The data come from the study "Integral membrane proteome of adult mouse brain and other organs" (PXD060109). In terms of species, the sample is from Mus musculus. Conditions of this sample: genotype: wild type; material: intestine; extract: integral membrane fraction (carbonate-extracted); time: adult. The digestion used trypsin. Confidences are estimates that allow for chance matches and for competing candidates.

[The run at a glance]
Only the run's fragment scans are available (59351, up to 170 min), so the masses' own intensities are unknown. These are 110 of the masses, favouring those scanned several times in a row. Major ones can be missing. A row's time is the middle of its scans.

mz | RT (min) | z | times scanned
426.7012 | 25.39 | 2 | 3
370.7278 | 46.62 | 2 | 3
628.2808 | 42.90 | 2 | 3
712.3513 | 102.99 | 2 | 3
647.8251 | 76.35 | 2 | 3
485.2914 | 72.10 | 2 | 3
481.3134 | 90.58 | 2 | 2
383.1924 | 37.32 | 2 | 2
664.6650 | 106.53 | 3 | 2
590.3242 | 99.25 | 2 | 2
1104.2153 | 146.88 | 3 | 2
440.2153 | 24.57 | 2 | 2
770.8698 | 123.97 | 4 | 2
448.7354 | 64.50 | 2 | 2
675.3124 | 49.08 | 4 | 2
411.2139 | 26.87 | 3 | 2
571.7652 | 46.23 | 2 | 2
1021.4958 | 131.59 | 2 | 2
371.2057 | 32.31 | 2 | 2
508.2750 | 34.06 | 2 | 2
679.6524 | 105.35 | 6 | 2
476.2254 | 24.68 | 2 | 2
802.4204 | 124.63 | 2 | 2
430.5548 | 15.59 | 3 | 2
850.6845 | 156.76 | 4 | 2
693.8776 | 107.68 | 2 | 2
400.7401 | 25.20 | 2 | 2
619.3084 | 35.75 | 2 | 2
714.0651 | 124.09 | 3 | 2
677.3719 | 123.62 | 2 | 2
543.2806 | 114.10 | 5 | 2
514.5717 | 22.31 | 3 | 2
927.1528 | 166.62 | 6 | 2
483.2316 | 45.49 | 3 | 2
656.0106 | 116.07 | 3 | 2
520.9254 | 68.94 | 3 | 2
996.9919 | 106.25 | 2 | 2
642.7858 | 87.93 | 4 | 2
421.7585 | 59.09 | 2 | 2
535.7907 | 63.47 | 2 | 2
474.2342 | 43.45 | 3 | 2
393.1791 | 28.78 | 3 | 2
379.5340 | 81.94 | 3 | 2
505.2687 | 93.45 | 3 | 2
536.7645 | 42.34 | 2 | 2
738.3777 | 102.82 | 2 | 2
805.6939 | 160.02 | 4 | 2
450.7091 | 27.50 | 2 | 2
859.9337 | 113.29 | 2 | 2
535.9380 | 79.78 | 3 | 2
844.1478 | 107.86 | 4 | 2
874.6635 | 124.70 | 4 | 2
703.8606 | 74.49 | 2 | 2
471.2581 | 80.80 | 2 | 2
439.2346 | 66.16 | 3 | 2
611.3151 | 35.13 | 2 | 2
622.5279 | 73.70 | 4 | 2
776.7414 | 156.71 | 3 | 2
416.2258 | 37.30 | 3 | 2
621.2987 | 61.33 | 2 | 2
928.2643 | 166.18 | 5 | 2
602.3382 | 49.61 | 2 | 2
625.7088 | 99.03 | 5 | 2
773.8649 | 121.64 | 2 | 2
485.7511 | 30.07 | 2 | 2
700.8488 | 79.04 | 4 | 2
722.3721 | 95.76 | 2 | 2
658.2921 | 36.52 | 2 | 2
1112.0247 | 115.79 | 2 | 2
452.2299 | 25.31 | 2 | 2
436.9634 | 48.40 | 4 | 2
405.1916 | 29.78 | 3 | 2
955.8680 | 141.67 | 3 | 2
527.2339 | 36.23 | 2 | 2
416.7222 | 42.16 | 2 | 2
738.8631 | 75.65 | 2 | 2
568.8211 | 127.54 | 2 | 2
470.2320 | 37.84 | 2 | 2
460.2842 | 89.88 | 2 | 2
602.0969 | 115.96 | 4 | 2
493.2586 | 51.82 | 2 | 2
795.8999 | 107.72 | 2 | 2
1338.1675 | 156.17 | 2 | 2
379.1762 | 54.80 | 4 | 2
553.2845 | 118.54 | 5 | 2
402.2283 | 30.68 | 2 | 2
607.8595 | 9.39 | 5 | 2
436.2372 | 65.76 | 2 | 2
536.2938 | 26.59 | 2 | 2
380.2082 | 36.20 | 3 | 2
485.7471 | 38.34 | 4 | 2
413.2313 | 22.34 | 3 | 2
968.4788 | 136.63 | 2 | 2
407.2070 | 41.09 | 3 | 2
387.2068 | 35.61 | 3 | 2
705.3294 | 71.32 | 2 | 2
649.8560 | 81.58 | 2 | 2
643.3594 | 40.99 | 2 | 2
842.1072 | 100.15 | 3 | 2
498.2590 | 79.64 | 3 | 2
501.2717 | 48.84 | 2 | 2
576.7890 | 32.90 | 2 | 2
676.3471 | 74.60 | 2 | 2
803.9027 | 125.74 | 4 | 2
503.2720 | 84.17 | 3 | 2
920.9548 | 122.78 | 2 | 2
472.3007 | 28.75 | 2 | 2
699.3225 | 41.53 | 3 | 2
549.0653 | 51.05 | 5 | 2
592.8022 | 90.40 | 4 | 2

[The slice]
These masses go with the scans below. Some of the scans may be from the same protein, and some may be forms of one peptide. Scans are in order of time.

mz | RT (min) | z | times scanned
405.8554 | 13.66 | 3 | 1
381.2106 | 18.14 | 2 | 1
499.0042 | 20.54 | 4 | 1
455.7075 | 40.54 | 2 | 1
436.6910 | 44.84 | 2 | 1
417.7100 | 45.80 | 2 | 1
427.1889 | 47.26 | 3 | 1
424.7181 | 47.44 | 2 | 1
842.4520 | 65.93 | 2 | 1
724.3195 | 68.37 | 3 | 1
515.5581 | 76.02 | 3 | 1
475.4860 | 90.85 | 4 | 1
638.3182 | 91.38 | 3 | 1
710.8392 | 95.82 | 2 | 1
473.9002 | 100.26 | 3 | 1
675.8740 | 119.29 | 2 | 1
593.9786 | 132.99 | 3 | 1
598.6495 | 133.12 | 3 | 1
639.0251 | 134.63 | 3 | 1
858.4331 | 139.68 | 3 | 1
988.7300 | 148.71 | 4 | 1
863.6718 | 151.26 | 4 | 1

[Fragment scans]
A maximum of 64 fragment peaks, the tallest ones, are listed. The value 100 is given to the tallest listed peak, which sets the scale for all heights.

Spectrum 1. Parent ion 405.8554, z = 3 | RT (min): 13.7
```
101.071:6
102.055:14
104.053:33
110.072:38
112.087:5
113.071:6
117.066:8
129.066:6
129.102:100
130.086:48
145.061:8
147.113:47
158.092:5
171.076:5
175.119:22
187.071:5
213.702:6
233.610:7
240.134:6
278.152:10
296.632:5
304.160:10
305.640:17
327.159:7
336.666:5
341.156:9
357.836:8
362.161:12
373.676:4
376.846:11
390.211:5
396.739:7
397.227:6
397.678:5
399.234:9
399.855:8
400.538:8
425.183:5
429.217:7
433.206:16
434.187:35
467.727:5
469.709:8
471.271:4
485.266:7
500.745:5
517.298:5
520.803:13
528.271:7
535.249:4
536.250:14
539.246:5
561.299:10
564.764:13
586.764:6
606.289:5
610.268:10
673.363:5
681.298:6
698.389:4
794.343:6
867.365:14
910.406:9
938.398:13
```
What it could be:
1. SGHRGDAEGAMK - secure
Ion assignments: 101.071 internal GA-CO; 102.055 imm(E); 104.053 imm(M); 110.072 imm(H); 112.087 imm(R-NH3); 117.066 a2; 129.066 internal GA; 129.102 y1-H2O; 130.086 y1-NH3; 145.061 b2; 147.113 y1; 187.071 internal DA; 278.152 y2; 296.632 b6-H2O^2+; 305.640 b6^2+; 341.156 b7^2+; 357.836 y10^3+; 376.846 y11^3+; 399.855 precursor-H2O^3+; 425.183 b9-H2O^2+; 434.187 b9^2+; 467.727 y9^2+; 469.709 b10^2+; 535.249 y5; 536.250 y10^2+; 564.764 y11^2+; 606.289 y6; 610.268 b6; 681.298 b7; 867.365 b9; 910.406 a10; 938.398 b10

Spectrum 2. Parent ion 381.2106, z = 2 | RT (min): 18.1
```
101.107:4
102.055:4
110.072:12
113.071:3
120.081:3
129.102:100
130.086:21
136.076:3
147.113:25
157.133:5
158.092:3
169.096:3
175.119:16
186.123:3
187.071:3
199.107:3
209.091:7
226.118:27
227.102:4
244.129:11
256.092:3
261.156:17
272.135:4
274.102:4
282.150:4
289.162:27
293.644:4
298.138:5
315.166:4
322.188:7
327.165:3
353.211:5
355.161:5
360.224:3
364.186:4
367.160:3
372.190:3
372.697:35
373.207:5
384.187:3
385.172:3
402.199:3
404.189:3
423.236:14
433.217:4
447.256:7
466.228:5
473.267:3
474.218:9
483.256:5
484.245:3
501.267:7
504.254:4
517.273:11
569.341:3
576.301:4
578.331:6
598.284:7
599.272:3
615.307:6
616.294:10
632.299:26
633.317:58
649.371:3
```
What it could be:
1. KGESVNK - secure
Ion assignments: 101.107 a1; 102.055 imm(E); 129.102 y1-H2O; 130.086 y1-NH3; 147.113 y1; 169.096 b2-NH3; 186.123 b2; 244.129 y2-NH3; 256.092 internal GES-H2O; 261.156 y2; 274.102 internal GES; 298.138 b3-NH3; 315.166 b3; 360.224 y3; 372.697 precursor-NH3^2+; 384.187 b4-H2O; 385.172 b4-NH3; 402.199 b4; 447.256 y4; 483.256 b5-H2O; 484.245 b5-NH3; 501.267 b5; 576.301 y5; 598.284 b6-NH3; 615.307 b6; 616.294 y6-NH3; 633.317 y6

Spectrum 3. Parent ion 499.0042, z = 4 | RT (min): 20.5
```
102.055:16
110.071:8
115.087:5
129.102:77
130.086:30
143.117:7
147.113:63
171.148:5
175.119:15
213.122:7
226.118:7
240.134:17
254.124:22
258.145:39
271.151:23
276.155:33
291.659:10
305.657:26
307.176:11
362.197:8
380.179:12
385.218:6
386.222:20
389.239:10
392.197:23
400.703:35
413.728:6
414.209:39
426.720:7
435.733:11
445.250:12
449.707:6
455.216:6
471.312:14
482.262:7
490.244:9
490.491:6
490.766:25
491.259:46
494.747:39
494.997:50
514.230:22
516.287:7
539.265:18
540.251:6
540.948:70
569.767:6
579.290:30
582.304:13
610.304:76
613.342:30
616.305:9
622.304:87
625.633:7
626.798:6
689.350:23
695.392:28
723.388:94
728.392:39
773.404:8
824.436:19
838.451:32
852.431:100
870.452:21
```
What it could be:
1. KEDSRPGNRDPQPAAQAR - secure
Ion assignments: 102.055 imm(E); 175.119 y1; 240.134 b2-H2O; 258.145 b2; 307.176 y6^2+; 445.250 y4; 494.747 precursor-NH3^4+; 494.997 precursor-NH3^4+ 13C; 516.287 y5; 540.251 internal PGNRD; 540.948 y15^3+; 569.767 b10-NH3^2+; 579.290 y16^3+; 613.342 y6; 616.305 b5; 622.304 y17^3+; 626.798 b11^2+; 689.350 y13^2+; 838.451 y8

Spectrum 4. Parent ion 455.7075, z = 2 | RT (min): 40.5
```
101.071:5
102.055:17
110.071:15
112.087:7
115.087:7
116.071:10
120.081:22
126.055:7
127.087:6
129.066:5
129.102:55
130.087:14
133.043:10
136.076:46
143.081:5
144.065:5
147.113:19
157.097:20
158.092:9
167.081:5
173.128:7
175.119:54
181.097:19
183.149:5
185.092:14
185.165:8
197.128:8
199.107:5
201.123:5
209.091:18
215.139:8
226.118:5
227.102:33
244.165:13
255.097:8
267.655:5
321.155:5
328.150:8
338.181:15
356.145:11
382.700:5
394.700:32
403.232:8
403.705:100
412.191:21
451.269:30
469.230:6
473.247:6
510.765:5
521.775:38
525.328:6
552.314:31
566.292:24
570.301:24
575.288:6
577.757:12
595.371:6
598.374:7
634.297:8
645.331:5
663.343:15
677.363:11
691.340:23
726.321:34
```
What it could be:
1. SPC[Carbamidomethyl]YIDR - secure
Ion assignments: 112.087 imm(R-NH3); 133.043 imm(C(cam)); 136.076 imm(Y); 157.097 a2; 158.092 y1-NH3; 167.081 b2-H2O; 175.119 y1; 185.092 b2; 403.232 y3; 412.191 y6^2+; 566.292 y4; 726.321 y5

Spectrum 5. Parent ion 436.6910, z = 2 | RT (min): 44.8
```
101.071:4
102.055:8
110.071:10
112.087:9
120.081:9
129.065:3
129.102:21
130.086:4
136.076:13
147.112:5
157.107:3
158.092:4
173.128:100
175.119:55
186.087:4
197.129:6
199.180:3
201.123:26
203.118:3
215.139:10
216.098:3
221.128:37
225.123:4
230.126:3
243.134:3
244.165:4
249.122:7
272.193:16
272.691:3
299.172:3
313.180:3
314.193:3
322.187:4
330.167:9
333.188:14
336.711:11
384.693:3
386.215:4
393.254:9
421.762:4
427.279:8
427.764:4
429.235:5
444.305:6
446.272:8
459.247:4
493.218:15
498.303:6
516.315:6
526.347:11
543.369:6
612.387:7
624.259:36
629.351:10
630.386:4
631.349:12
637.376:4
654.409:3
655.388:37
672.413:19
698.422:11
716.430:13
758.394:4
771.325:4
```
What it could be:
1. TFMC[Carbamidomethyl]TGR - secure
Ion assignments: 112.087 imm(R-NH3); 120.081 imm(F); 157.107 y1-H2O; 158.092 y1-NH3; 175.119 y1; 221.128 a2; 249.122 b2; 333.188 y3; 493.218 y4; 624.259 y5; 771.325 y6

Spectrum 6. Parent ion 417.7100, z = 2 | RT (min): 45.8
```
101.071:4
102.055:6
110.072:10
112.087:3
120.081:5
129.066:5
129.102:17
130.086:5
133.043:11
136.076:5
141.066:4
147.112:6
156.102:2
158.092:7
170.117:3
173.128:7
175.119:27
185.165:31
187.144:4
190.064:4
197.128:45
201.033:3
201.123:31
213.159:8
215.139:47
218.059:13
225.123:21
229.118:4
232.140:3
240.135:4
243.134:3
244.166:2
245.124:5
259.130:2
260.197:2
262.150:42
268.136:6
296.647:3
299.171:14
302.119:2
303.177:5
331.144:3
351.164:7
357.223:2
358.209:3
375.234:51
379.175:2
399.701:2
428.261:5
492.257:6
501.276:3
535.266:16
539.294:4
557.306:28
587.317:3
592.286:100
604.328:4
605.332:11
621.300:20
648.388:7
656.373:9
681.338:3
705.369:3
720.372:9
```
What it could be:
1. ELGC[Carbamidomethyl]LSR - secure
Ion assignments: 102.055 a1; 112.087 imm(R-NH3); 133.043 imm(C(cam)); 158.092 y1-NH3; 173.128 internal LS-CO; 175.119 y1; 190.064 internal GC[Carbamidomethyl]-CO; 201.123 internal LS; 215.139 a2; 218.059 internal GC[Carbamidomethyl]; 225.123 b2-H2O; 243.134 b2; 245.124 y2-NH3; 259.130 y4-H2O^2+; 262.150 y2; 268.136 y4^2+; 296.647 y5^2+; 331.144 internal LGC[Carbamidomethyl]; 357.223 y3-H2O; 358.209 y3-NH3; 375.234 y3; 535.266 y4; 592.286 y5; 705.369 y6

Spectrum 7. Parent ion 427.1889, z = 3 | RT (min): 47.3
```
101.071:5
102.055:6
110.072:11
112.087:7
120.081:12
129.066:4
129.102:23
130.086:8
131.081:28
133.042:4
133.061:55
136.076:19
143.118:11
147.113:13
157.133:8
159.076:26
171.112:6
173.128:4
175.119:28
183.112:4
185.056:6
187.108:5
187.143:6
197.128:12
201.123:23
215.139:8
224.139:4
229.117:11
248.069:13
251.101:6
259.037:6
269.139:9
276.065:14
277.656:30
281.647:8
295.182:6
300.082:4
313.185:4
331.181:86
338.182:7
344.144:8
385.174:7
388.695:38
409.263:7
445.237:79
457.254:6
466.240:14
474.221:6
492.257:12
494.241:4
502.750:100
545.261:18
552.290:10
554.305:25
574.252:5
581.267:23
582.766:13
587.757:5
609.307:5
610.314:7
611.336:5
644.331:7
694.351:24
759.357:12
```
What it could be:
1. DC[Carbamidomethyl]DLDVAC[Carbamidomethyl]RR - secure
Ion assignments: 112.087 imm(R-NH3); 133.042 imm(C(cam)); 143.118 internal VA-CO; 171.112 internal VA; 175.119 y1; 201.123 internal DL-CO; 229.117 internal DL; 248.069 a2; 276.065 b2; 281.647 y4^2+; 331.181 y5^2+; 344.144 internal DLD; 388.695 y6^2+; 445.237 y7^2+; 474.221 y3-NH3; 494.241 y8-NH3^2+; 502.750 y8^2+; 545.261 y4-NH3; 574.252 y9-NH3^2+; 582.766 y9^2+; 644.331 y5-NH3; 759.357 y6-NH3

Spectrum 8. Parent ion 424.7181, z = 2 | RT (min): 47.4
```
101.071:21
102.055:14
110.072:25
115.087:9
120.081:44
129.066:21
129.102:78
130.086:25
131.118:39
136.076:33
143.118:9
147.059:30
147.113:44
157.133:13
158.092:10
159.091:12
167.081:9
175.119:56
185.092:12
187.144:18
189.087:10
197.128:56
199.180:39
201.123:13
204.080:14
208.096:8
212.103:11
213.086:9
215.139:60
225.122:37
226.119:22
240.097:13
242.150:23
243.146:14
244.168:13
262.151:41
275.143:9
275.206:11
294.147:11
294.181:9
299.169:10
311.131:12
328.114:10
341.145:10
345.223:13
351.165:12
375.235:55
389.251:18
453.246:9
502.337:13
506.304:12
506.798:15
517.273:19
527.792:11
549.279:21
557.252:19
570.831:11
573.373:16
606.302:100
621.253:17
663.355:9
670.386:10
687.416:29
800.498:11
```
Relative to scan 6, the neutral mass is about 14.02 Da heavier. Recurring here: that scan's y1, y2 and y3. Shifted by that mass, divided by the ion's charge: scan 6's y4 to 549.279, y4^2+ to 275.143, y5 to 606.302.
What it could be:
1. ELGC[Propionamide]LSR - probable
Ion assignments: 102.055 a1; 158.092 y1-NH3; 175.119 y1; 215.139 a2; 225.122 b2-H2O; 262.151 y2; 275.143 y4^2+; 375.235 y3; 549.279 y4; 606.302 y5

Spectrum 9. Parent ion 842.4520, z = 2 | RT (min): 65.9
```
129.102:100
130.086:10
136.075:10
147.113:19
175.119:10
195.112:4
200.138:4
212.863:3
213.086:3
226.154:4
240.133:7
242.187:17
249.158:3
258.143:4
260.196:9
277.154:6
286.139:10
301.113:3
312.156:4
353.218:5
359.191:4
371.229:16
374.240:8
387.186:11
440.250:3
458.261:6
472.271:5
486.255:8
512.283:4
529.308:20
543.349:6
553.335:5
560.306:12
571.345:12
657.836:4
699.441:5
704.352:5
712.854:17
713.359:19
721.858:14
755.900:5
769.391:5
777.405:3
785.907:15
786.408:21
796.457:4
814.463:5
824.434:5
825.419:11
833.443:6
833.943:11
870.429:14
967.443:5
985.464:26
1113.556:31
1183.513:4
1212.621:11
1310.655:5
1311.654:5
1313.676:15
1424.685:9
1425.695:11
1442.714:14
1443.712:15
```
What it could be:
1. IKETVKDFYGENIK - secure
Ion assignments: 129.102 y1-H2O; 130.086 y1-NH3; 136.075 imm(Y); 147.113 y1; 240.133 internal KE-H2O; 242.187 b2; 258.143 internal KE; 260.196 y2; 301.113 internal GEN; 353.218 b3-H2O; 359.191 internal KET; 371.229 b3; 374.240 y3; 458.261 internal KETV; 472.271 b4; 486.255 y4-NH3; 543.349 a5; 553.335 b5-H2O; 560.306 y5; 571.345 b5; 699.441 b6; 704.352 b12-NH3^2+; 712.854 b12^2+; 713.359 y12-NH3^2+; 721.858 y12^2+; 769.391 b13^2+; 777.405 y13-NH3^2+; 785.907 y13^2+; 786.408 y13^2+ 13C; 796.457 b7-H2O; 814.463 b7; 833.443 precursor-H2O^2+; 833.943 precursor-NH3^2+; 870.429 y7; 967.443 y8-H2O; 985.464 y8; 1113.556 y9; 1212.621 y10; 1310.655 b11; 1311.654 b11 13C; 1313.676 y11; 1424.685 b12; 1425.695 y12-NH3; 1442.714 y12; 1443.712 y12 13C

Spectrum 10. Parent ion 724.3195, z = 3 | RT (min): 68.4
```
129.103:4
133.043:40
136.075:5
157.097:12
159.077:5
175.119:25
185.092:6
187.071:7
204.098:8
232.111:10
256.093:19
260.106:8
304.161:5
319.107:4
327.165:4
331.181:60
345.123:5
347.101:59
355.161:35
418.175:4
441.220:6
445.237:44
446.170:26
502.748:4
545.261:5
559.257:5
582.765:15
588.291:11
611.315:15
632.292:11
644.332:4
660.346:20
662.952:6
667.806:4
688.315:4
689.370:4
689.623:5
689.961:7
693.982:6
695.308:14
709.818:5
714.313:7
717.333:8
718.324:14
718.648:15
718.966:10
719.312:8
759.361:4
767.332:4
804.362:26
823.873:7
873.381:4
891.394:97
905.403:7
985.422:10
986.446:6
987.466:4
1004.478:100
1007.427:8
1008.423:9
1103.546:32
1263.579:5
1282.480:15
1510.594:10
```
Compared with scan 7, this peptide measures about 891.39 Da heavier. The peaks in common include that scan's y1, y5^2+, y7^2+, y8^2+ and y9^2+.
What it could be:
1. SPC[Carbamidomethyl]YIDRDC[Carbamidomethyl]DLDVAC[Carbamidomethyl]RR - secure
Ion assignments: 133.043 imm(C(cam)); 136.075 imm(Y); 157.097 a2; 175.119 y1; 185.092 b2; 331.181 y5^2+; 345.123 b3; 445.237 y7^2+; 446.170 internal DVAC[Carbamidomethyl]; 502.748 y8^2+; 545.261 y4-NH3; 582.765 y9^2+; 644.332 y5-NH3; 662.952 y15^3+; 695.308 y16^3+; 709.818 y11-NH3^2+; 718.324 y11^2+; 718.648 precursor-NH3^3+; 759.361 y6-NH3; 767.332 y12-NH3^2+; 823.873 y13-NH3^2+; 905.403 y14-NH3^2+; 985.422 y15-NH3^2+; 987.466 y8-NH3; 1007.427 b8; 1008.423 b8 13C; 1282.480 b10; 1510.594 b12

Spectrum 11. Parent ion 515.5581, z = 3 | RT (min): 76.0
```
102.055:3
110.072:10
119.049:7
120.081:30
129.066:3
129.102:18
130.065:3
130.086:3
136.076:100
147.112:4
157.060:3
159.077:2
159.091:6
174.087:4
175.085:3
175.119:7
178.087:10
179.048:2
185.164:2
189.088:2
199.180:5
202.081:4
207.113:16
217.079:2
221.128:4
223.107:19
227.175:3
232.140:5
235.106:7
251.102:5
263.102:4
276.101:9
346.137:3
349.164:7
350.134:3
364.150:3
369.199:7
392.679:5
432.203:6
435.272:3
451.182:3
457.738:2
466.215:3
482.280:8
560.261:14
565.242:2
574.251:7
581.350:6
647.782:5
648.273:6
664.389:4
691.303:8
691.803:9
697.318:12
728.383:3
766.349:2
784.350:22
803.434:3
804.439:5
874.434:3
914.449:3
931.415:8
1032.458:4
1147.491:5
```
What it could be:
1. YSFDTFSHQRPC[Carbamidomethyl] - secure
Ion assignments: 110.072 imm(H); 120.081 imm(F); 136.076 imm(Y); 179.048 y1; 207.113 internal SF-CO; 223.107 a2; 235.106 internal SF; 251.102 b2; 263.102 internal FD; 276.101 y2; 346.137 internal FDT-H2O; 349.164 y5^2+; 350.134 internal SFD; 364.150 internal FDT; 392.679 y6^2+; 432.203 y3; 451.182 internal SFDT; 466.215 y7^2+; 560.261 y4; 565.242 y9-H2O^2+; 574.251 y9^2+; 647.782 y10^2+; 691.303 y11^2+; 691.803 y11^2+ 13C; 697.318 y5; 766.349 y6-H2O; 784.350 y6; 931.415 y7; 1032.458 y8; 1147.491 y9

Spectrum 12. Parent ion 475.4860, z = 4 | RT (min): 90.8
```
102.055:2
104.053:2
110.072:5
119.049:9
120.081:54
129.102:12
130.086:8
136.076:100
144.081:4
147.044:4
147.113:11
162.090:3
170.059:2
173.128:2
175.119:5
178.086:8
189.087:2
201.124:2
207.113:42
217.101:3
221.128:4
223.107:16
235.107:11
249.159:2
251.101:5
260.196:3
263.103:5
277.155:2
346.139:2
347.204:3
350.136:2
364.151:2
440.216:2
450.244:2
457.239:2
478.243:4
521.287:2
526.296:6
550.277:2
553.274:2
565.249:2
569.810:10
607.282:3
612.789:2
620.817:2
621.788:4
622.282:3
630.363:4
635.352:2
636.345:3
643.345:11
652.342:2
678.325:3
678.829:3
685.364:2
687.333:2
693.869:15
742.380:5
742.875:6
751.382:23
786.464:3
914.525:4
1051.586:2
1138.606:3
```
Compared with scan 11, the neutral mass is about 354.26 Da heavier. Shared peaks include that scan's b2. Moved by the same mass, divided by the ion's charge: scan 11's y2 to 630.363 (y5 here), y3 to 786.464 (y6 here), y4 to 914.525 (y7 here), y5 to 1051.586 (y8 here), y5^2+ to 526.296 (y8^2+ here).
What it could be:
1. YSFDTFSHQRPC[Carbamidomethyl]LLK - secure
Ion assignments: 110.072 imm(H); 120.081 imm(F); 129.102 y1-H2O; 130.086 y1-NH3; 136.076 imm(Y); 147.113 y1; 207.113 internal SF-CO; 223.107 a2; 235.107 internal SF; 251.101 b2; 260.196 y2; 263.103 internal FD; 346.139 internal FDT-H2O; 350.136 internal SFD; 364.151 internal FDT; 526.296 y8^2+; 550.277 y13^3+; 569.810 y9^2+; 630.363 y5; 643.345 y10^2+; 693.869 y11^2+; 742.380 y12-H2O^2+; 742.875 y12-NH3^2+; 751.382 y12^2+; 786.464 y6; 914.525 y7; 1051.586 y8; 1138.606 y9

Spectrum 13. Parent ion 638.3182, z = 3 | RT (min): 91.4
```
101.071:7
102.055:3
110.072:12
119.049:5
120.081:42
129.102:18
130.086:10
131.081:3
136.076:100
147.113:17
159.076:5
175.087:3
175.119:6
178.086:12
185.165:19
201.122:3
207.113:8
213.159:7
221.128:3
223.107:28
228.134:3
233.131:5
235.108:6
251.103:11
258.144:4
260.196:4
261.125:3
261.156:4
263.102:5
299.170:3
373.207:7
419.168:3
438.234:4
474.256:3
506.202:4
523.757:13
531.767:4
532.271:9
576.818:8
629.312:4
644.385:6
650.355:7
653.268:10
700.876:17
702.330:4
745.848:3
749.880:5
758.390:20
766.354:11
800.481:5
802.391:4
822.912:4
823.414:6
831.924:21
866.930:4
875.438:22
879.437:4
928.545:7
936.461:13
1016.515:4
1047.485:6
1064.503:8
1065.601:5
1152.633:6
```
Relative to scan 12, the neutral mass is about 14.02 Da heavier. Shared peaks include that scan's b2, y1 and y2. Shifted by that mass: that scan's y5 to 644.385, y6 to 800.481, y7 to 928.545, y8 to 1065.601, y9 to 1152.633.
What it could be:
1. YSFDTFSHQRPC[Propionamide]LLK - favoured
Ion assignments: 101.071 imm(Q); 110.072 imm(H); 120.081 imm(F); 129.102 y1-H2O; 130.086 y1-NH3; 136.076 imm(Y); 147.113 y1; 207.113 internal SF-CO; 223.107 a2; 235.108 internal SF; 251.103 b2; 260.196 y2; 263.102 internal FD; 576.818 y9^2+; 644.385 y5; 650.355 y10^2+; 700.876 y11^2+; 749.880 y12-NH3^2+; 758.390 y12^2+; 800.481 y6; 822.912 y13-H2O^2+; 823.414 y13-NH3^2+; 831.924 y13^2+; 866.930 y14-NH3^2+; 875.438 y14^2+; 928.545 y7; 1065.601 y8; 1152.633 y9

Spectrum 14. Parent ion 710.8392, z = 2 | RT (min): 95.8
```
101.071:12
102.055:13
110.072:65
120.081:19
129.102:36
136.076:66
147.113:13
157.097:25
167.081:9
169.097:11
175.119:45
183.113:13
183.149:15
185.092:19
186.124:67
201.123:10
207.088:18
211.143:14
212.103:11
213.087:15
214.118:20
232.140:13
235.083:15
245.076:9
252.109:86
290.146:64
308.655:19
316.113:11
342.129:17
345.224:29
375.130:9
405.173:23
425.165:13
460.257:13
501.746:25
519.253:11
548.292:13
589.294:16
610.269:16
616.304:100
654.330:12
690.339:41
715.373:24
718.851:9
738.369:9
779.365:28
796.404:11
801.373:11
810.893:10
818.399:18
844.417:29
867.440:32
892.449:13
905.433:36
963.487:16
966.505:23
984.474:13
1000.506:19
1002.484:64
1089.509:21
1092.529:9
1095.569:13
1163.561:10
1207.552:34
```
What it could be:
1. NVDEAINFIN[Deamidated]DR - secure
Ion assignments: 102.055 imm(E); 120.081 imm(F); 175.119 y1; 186.124 a2; 214.118 b2; 290.146 y2; 316.113 internal DEA; 405.173 y3; 779.365 y6; 892.449 y7; 963.487 y8; 1092.529 y9; 1207.552 y10

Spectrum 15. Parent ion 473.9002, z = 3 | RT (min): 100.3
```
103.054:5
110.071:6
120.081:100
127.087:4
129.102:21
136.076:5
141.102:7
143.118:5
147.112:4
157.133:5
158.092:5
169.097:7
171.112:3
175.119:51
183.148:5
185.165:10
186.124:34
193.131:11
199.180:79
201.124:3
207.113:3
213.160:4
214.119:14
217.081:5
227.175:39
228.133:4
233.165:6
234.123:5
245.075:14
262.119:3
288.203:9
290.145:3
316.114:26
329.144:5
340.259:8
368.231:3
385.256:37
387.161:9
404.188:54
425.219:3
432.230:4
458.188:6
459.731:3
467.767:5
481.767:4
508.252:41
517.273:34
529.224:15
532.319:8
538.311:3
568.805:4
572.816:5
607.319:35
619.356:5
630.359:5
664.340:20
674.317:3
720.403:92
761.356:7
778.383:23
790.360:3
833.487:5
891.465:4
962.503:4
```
Relative to scan 14, the neutral mass is about 0.99 Da lighter. Shared peaks include that scan's b2, y1 and y2. Moved by the same mass: that scan's y3 to 404.188, y6 to 778.383, y7 to 891.465, y8 to 962.503.
What it could be:
1. NVDEAINFINDR - secure
Ion assignments: 120.081 imm(F); 158.092 y1-NH3; 175.119 y1; 186.124 a2; 214.119 b2; 217.081 internal DE-CO; 228.133 internal IN; 234.123 internal NF-CO; 245.075 internal DE; 262.119 internal NF; 290.145 y2; 316.114 internal DEA; 329.144 b3; 387.161 y3-NH3; 404.188 y3; 458.188 b4; 517.273 y4; 529.224 b5; 664.340 y5; 761.356 y6-NH3; 778.383 y6; 891.465 y7; 962.503 y8
Further peaks fit a co-eluting peptide: LILVGFER, charge 2, m/z 473.79; its peaks: 227.175 b2; 340.259 b3; 508.252 y4; 607.319 y5; 720.403 y6; 833.487 y7

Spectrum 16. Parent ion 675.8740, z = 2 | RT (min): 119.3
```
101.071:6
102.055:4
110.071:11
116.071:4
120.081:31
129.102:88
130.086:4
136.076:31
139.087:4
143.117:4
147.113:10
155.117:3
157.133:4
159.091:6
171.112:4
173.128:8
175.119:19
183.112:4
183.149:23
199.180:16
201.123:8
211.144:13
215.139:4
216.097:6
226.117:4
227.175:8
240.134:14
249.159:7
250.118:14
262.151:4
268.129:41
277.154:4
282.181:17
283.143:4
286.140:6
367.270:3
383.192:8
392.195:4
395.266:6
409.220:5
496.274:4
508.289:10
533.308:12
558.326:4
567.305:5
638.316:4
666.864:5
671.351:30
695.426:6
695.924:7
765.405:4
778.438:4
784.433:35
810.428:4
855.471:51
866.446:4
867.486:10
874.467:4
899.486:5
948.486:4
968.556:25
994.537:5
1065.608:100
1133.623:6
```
What it could be:
1. [Formyl]-EKPLALYVFSR - favoured
2. EK[Formyl]PLALYVFSR - outside chance
The doubt is over which residue is modified.
Ion assignments (best match): 102.055 imm(E); 120.081 imm(F); 136.076 imm(Y); 175.119 y1; 183.149 internal PL-CO; 211.144 internal PL; 249.159 internal LY-CO; 262.151 y2; 268.129 b2-H2O; 277.154 internal LY; 282.181 internal PLA; 286.140 b2; 383.192 b3; 392.195 y3-NH3; 395.266 internal PLAL; 409.220 y3; 496.274 b4; 508.289 y4; 533.308 y9^2+; 558.326 internal PLALY; 666.864 precursor-H2O^2+; 671.351 y5; 784.433 y6; 855.471 y7; 968.556 y8; 1065.608 y9

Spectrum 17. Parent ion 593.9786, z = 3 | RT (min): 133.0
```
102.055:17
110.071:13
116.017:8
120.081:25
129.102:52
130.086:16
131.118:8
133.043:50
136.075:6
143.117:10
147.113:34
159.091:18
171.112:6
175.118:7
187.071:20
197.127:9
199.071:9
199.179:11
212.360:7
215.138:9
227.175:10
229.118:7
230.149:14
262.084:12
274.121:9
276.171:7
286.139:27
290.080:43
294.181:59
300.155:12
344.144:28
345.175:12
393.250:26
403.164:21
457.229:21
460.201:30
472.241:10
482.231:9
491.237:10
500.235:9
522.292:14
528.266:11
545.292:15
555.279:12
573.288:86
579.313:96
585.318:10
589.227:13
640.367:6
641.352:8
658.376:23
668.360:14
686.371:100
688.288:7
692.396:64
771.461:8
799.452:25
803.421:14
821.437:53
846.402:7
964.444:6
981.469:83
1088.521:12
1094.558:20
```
What it could be:
1. TKDDIIIC[Carbamidomethyl]EIGEVFK - secure
Ion assignments: 102.055 imm(E); 120.081 imm(F); 129.102 y1-H2O; 130.086 y1-NH3; 133.043 imm(C(cam)); 143.117 internal IG-CO; 147.113 y1; 171.112 internal IG; 187.071 internal GE; 197.127 y3^2+; 199.179 internal II-CO; 227.175 internal II; 229.118 internal DI; 230.149 b2; 262.084 internal C[Carbamidomethyl]E-CO; 274.121 internal IC[Carbamidomethyl]; 276.171 y2-H2O; 286.139 internal GEV; 290.080 internal C[Carbamidomethyl]E; 294.181 y2; 300.155 internal EIG; 344.144 internal DDI; 345.175 b3; 393.250 y3; 403.164 internal IC[Carbamidomethyl]E; 457.229 internal DDII; 460.201 b4; 472.241 internal KDDI; 482.231 y8-H2O^2+; 491.237 y8^2+; 522.292 y4; 545.292 a5; 555.279 b5-H2O; 573.288 b5; 579.313 y5; 658.376 a6; 668.360 b6-H2O; 686.371 b6; 692.396 y6; 771.461 a7; 799.452 b7; 803.421 y7-H2O; 821.437 y7; 964.444 y8-NH3; 981.469 y8; 1088.521 b9; 1094.558 y9

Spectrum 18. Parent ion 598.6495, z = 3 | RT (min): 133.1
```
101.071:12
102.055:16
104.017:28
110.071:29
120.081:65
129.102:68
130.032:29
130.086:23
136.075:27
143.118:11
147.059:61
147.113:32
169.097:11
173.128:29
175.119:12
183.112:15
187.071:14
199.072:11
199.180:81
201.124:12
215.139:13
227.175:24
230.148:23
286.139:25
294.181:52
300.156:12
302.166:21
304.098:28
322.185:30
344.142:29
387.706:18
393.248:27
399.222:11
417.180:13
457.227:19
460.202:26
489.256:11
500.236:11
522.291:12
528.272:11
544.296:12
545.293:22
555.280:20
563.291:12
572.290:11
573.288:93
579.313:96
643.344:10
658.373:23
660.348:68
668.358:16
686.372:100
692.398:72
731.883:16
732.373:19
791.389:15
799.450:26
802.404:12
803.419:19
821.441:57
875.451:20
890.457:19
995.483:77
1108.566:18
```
Against scan 17, this peptide measures about 14.01 Da heavier. The peaks in common include that scan's b7, y1, y2, y3, y4, y5, y6 and y7. Shifted by that mass: that scan's y8 to 995.483, y9 to 1108.566.
What it could be:
1. TKDDIIIC[Propionamide]EIGEVFK - probable
Ion assignments: 102.055 imm(E); 120.081 imm(F); 129.102 y1-H2O; 130.086 y1-NH3; 147.113 y1; 187.071 internal GE; 199.180 internal II-CO; 227.175 internal II; 230.148 b2; 286.139 internal GEV; 294.181 y2; 300.156 internal EIG; 304.098 internal C[Propionamide]E; 344.142 internal DDI; 393.248 y3; 399.222 internal IGEV; 417.180 internal IC[Propionamide]E; 457.227 internal DDII; 460.202 b4; 522.291 y4; 545.293 a5; 555.280 b5-H2O; 573.288 b5; 579.313 y5; 658.373 a6; 668.358 b6-H2O; 686.372 b6; 692.398 y6; 799.450 b7; 803.419 y7-H2O; 821.441 y7; 995.483 y8; 1108.566 y9

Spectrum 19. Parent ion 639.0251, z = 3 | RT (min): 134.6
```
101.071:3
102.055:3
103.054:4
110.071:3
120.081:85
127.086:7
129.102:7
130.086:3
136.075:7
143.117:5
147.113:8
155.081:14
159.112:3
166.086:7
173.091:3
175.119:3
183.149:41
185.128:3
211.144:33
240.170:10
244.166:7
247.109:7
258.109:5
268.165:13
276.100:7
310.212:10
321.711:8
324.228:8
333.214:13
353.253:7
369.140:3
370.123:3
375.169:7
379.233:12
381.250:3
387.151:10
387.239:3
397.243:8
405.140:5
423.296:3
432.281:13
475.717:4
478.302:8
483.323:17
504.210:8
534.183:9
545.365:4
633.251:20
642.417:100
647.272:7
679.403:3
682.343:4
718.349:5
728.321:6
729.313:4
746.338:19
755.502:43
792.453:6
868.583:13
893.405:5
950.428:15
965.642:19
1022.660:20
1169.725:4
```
What it could be:
1. VM[Oxidation]QEEIFGPILPIVSVK - secure
Ion assignments: 101.071 imm(Q); 102.055 imm(E); 120.081 imm(F); 127.086 internal GP-CO; 129.102 y1-H2O; 130.086 y1-NH3; 147.113 y1; 155.081 internal GP; 183.149 internal PI-CO; 211.144 internal PI; 247.109 b2; 258.109 internal QE; 268.165 internal GPI; 276.100 internal M[Oxidation]Q; 310.212 internal PIV; 321.711 y6^2+; 324.228 internal PIL; 333.214 y3; 369.140 internal QEE-H2O; 375.169 b3; 381.250 internal GPIL; 387.151 internal QEE; 397.243 internal PIVS; 405.140 internal M[Oxidation]QE; 423.296 internal LPIV; 432.281 y4; 483.323 y9^2+; 504.210 b4; 534.183 internal M[Oxidation]QEE; 545.365 y5; 633.251 b5; 642.417 y6; 682.343 b6-CH4SO; 728.321 b6-H2O; 729.313 b6-NH3; 746.338 b6; 755.502 y7; 868.583 y8; 893.405 b7; 950.428 b8; 965.642 y9; 1022.660 y10; 1169.725 y11

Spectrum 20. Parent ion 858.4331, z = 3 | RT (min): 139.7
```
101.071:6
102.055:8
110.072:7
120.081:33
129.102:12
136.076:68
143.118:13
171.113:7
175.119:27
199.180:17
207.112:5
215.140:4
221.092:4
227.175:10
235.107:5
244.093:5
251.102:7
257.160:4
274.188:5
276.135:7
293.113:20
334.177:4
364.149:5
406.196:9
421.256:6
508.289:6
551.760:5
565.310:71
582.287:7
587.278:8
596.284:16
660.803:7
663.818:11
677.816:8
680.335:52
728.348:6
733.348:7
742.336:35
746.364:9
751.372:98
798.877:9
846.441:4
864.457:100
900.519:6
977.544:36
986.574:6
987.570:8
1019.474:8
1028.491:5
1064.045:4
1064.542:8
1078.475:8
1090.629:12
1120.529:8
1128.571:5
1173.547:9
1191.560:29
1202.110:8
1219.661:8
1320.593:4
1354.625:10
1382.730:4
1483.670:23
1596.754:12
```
What it could be:
1. YGLFQHIC[Carbamidomethyl]TAYELILADGSFVR - secure
Ion assignments: 101.071 imm(Q); 102.055 imm(E); 110.072 imm(H); 120.081 imm(F); 136.076 imm(Y); 143.118 internal GL-CO; 171.113 internal GL; 175.119 y1; 199.180 internal LI-CO; 207.112 internal AY-CO; 221.092 b2; 227.175 internal LI; 235.107 internal AY; 244.093 internal ADG; 257.160 y2-NH3; 274.188 y2; 276.135 internal FQ; 293.113 internal YE; 334.177 b3; 364.149 internal AYE; 406.196 internal YEL; 421.256 y3; 508.289 y4; 551.760 b9-H2O^2+; 565.310 y5; 587.278 b10-H2O^2+; 596.284 b10^2+; 677.816 b11^2+; 680.335 y6; 728.348 b6-H2O; 742.336 b12^2+; 746.364 b6; 751.372 y7; 798.877 b13^2+; 846.441 y8-H2O; 864.457 y8; 977.544 y9; 1019.474 b8; 1090.629 y10; 1120.529 b9; 1173.547 b10-H2O; 1191.560 b10; 1219.661 y11; 1354.625 b11; 1382.730 y12; 1483.670 b12; 1596.754 b13

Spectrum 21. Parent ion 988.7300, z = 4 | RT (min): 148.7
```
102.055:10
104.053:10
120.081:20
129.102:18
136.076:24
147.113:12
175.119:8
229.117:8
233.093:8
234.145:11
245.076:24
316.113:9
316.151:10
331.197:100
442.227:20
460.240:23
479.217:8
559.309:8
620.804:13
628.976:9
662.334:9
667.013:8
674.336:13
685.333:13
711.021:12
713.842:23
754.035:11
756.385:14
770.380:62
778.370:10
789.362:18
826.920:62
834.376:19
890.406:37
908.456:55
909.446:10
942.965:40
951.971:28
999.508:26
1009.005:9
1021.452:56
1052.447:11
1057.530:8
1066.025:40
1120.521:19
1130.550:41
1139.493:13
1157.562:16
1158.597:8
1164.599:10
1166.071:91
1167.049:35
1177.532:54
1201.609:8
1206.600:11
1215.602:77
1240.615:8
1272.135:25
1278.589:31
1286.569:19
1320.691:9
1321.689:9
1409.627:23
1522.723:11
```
What it could be:
1. ESQRLENHFVEGLLYSLDEAVIMTGVMTDDVEPSK - secure
Ion assignments: 102.055 a1; 104.053 imm(M); 120.081 imm(F); 129.102 y1-H2O; 136.076 imm(Y); 147.113 y1; 229.117 internal VE; 234.145 y2; 245.076 internal DE; 316.113 internal DEA; 316.151 internal SLD; 331.197 y3; 442.227 y4-H2O; 460.240 y4; 479.217 internal YSLD; 559.309 y5; 620.804 b10^2+; 674.336 y6; 685.333 b11^2+; 711.021 b18^3+; 713.842 b12^2+; 754.035 b19^3+; 770.380 b13^2+; 789.362 y7; 826.920 b14^2+; 890.406 y8; 908.456 b15^2+; 942.965 b16-H2O^2+; 951.971 b16^2+; 999.508 b17-H2O^2+; 1021.452 y9; 1066.025 b18^2+; 1120.521 y10; 1130.550 b19^2+; 1157.562 b20-NH3^2+; 1166.071 b20^2+; 1177.532 y11; 1206.600 b21-H2O^2+; 1215.602 b21^2+; 1240.615 b10; 1272.135 b22^2+; 1278.589 y12; 1409.627 y13; 1522.723 y14

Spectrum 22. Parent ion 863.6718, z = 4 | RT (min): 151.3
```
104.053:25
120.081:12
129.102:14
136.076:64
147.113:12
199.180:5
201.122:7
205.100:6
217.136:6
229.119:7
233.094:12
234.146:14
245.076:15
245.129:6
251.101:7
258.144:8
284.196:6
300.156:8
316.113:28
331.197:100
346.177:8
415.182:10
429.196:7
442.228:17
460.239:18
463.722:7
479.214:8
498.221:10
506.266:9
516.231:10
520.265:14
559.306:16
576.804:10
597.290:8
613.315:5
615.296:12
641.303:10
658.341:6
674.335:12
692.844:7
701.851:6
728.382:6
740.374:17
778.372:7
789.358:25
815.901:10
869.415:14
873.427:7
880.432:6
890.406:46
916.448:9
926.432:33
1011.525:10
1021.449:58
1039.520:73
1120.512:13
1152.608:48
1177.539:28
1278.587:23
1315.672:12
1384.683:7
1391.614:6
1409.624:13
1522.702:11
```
Relative to scan 21, this peptide measures about 500.23 Da lighter. Recurring here: that scan's y7, y8, y9, y10, y11, y12, y13 and y14. Shifted by that mass, divided by the ion's charge: scan 21's b10 to 740.374 (b6 here), b12^2+ to 463.722 (b8^2+ here), b13^2+ to 520.265 (b9^2+ here), b14^2+ to 576.804 (b10^2+ here), b15^2+ to 658.341 (b11^2+ here).
What it could be:
1. LENHFVEGLLYSLDEAVIMTGVMTDDVEPSK - secure
Ion assignments: 104.053 imm(M); 120.081 imm(F); 129.102 y1-H2O; 136.076 imm(Y); 147.113 y1; 201.122 internal SL; 205.100 internal MT-CO; 217.136 internal IM-CO; 229.119 internal VE; 233.094 internal MT; 234.146 y2; 245.076 internal DE; 245.129 internal IM; 251.101 internal YS; 258.144 internal TGV; 284.196 internal GLL; 300.156 internal EGL; 316.113 internal DEA; 331.197 y3; 346.177 internal IMT; 415.182 internal DEAV; 429.196 internal LDEA; 442.228 y4-H2O; 460.239 y4; 463.722 b8^2+; 479.214 internal YSLD; 520.265 b9^2+; 559.306 y5; 576.804 b10^2+; 641.303 b5; 658.341 b11^2+; 674.335 y6; 692.844 b12-H2O^2+; 701.851 b12^2+; 740.374 b6; 789.358 y7; 815.901 b14^2+; 869.415 b7; 880.432 b15^2+; 890.406 y8; 926.432 b8; 1011.525 a9; 1021.449 y9; 1039.520 b9; 1120.512 y10; 1152.608 b10; 1177.539 y11; 1278.587 y12; 1315.672 b11; 1384.683 b12-H2O; 1391.614 y13-H2O; 1409.624 y13; 1522.702 y14

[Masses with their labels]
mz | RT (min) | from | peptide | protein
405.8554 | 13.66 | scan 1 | SGHRGDAEGAMK | Slc38a10
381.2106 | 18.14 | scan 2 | KGESVNK | Aldh3a2
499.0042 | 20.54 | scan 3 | KEDSRPGNRDPQPAAQAR | Slc38a10
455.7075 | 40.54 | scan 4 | SPC[Carbamidomethyl]YIDR | Aldh3a2
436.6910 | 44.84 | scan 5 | TFMC[Carbamidomethyl]TGR | Dhcr24
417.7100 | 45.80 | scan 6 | ELGC[Carbamidomethyl]LSR | Samm50
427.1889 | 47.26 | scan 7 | DC[Carbamidomethyl]DLDVAC[Carbamidomethyl]RR | Aldh3a2 (or a close relative)
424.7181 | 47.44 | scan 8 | ELGC[Propionamide]LSR | Samm50
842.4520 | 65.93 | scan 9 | IKETVKDFYGENIK | Aldh3a2
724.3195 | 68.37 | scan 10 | SPC[Carbamidomethyl]YIDRDC[Carbamidomethyl]DLDVAC[Carbamidomethyl]RR | Aldh3a2
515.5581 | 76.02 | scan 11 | YSFDTFSHQRPC[Carbamidomethyl] | Aldh3a2
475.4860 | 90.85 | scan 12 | YSFDTFSHQRPC[Carbamidomethyl]LLK | Aldh3a2
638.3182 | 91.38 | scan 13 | YSFDTFSHQRPC[Propionamide]LLK (uncertain) | Aldh3a2, if the peptide is right
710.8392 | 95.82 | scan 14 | NVDEAINFIN[Deamidated]DR | Aldh3a2
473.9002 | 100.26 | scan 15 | NVDEAINFINDR | Aldh3a2
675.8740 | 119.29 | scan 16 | [Formyl]-EKPLALYVFSR (site uncertain) | Aldh3a2
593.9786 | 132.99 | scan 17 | TKDDIIIC[Carbamidomethyl]EIGEVFK | Samm50
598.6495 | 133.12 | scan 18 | TKDDIIIC[Propionamide]EIGEVFK | Samm50
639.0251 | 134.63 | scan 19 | VM[Oxidation]QEEIFGPILPIVSVK | Aldh3a2
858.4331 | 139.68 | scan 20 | YGLFQHIC[Carbamidomethyl]TAYELILADGSFVR | Dhcr24
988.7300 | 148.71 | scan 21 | ESQRLENHFVEGLLYSLDEAVIMTGVMTDDVEPSK | Dhcr24
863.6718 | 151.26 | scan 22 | LENHFVEGLLYSLDEAVIMTGVMTDDVEPSK | Dhcr24

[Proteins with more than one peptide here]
- Scans 1 and 3: 2 peptides of Solute carrier family 38 member 10 (Slc38a10, Q5I012). These scans cover residues 411-422 and 589-606 of its 1090 residues.
- Scans 2, 4, 7, 9, 10, 11, 12, 14, 15, 16 and 19: 10 peptides of Aldehyde dehydrogenase family 3 member A2 (Aldh3a2, P47740). These scans cover residues 212-228, 261-274, 327-366, 414-428 and 431-437 of its 484 residues. 1 of the peptides could also come from a close relative. Scan 13 may belong here too.
- Scans 5, 20, 21 and 22: 4 peptides of Delta(24)-sterol reductase (Dhcr24, Q8VCH6). These scans cover residues 88-94, 180-201 and 258-292 of its 516 residues.
- Scans 6, 8, 17 and 18: 2 peptides of Sorting and assembly machinery component 50 homolog (Samm50, Q8BGH2). These scans cover residues 58-72 and 234-240 of its 469 residues.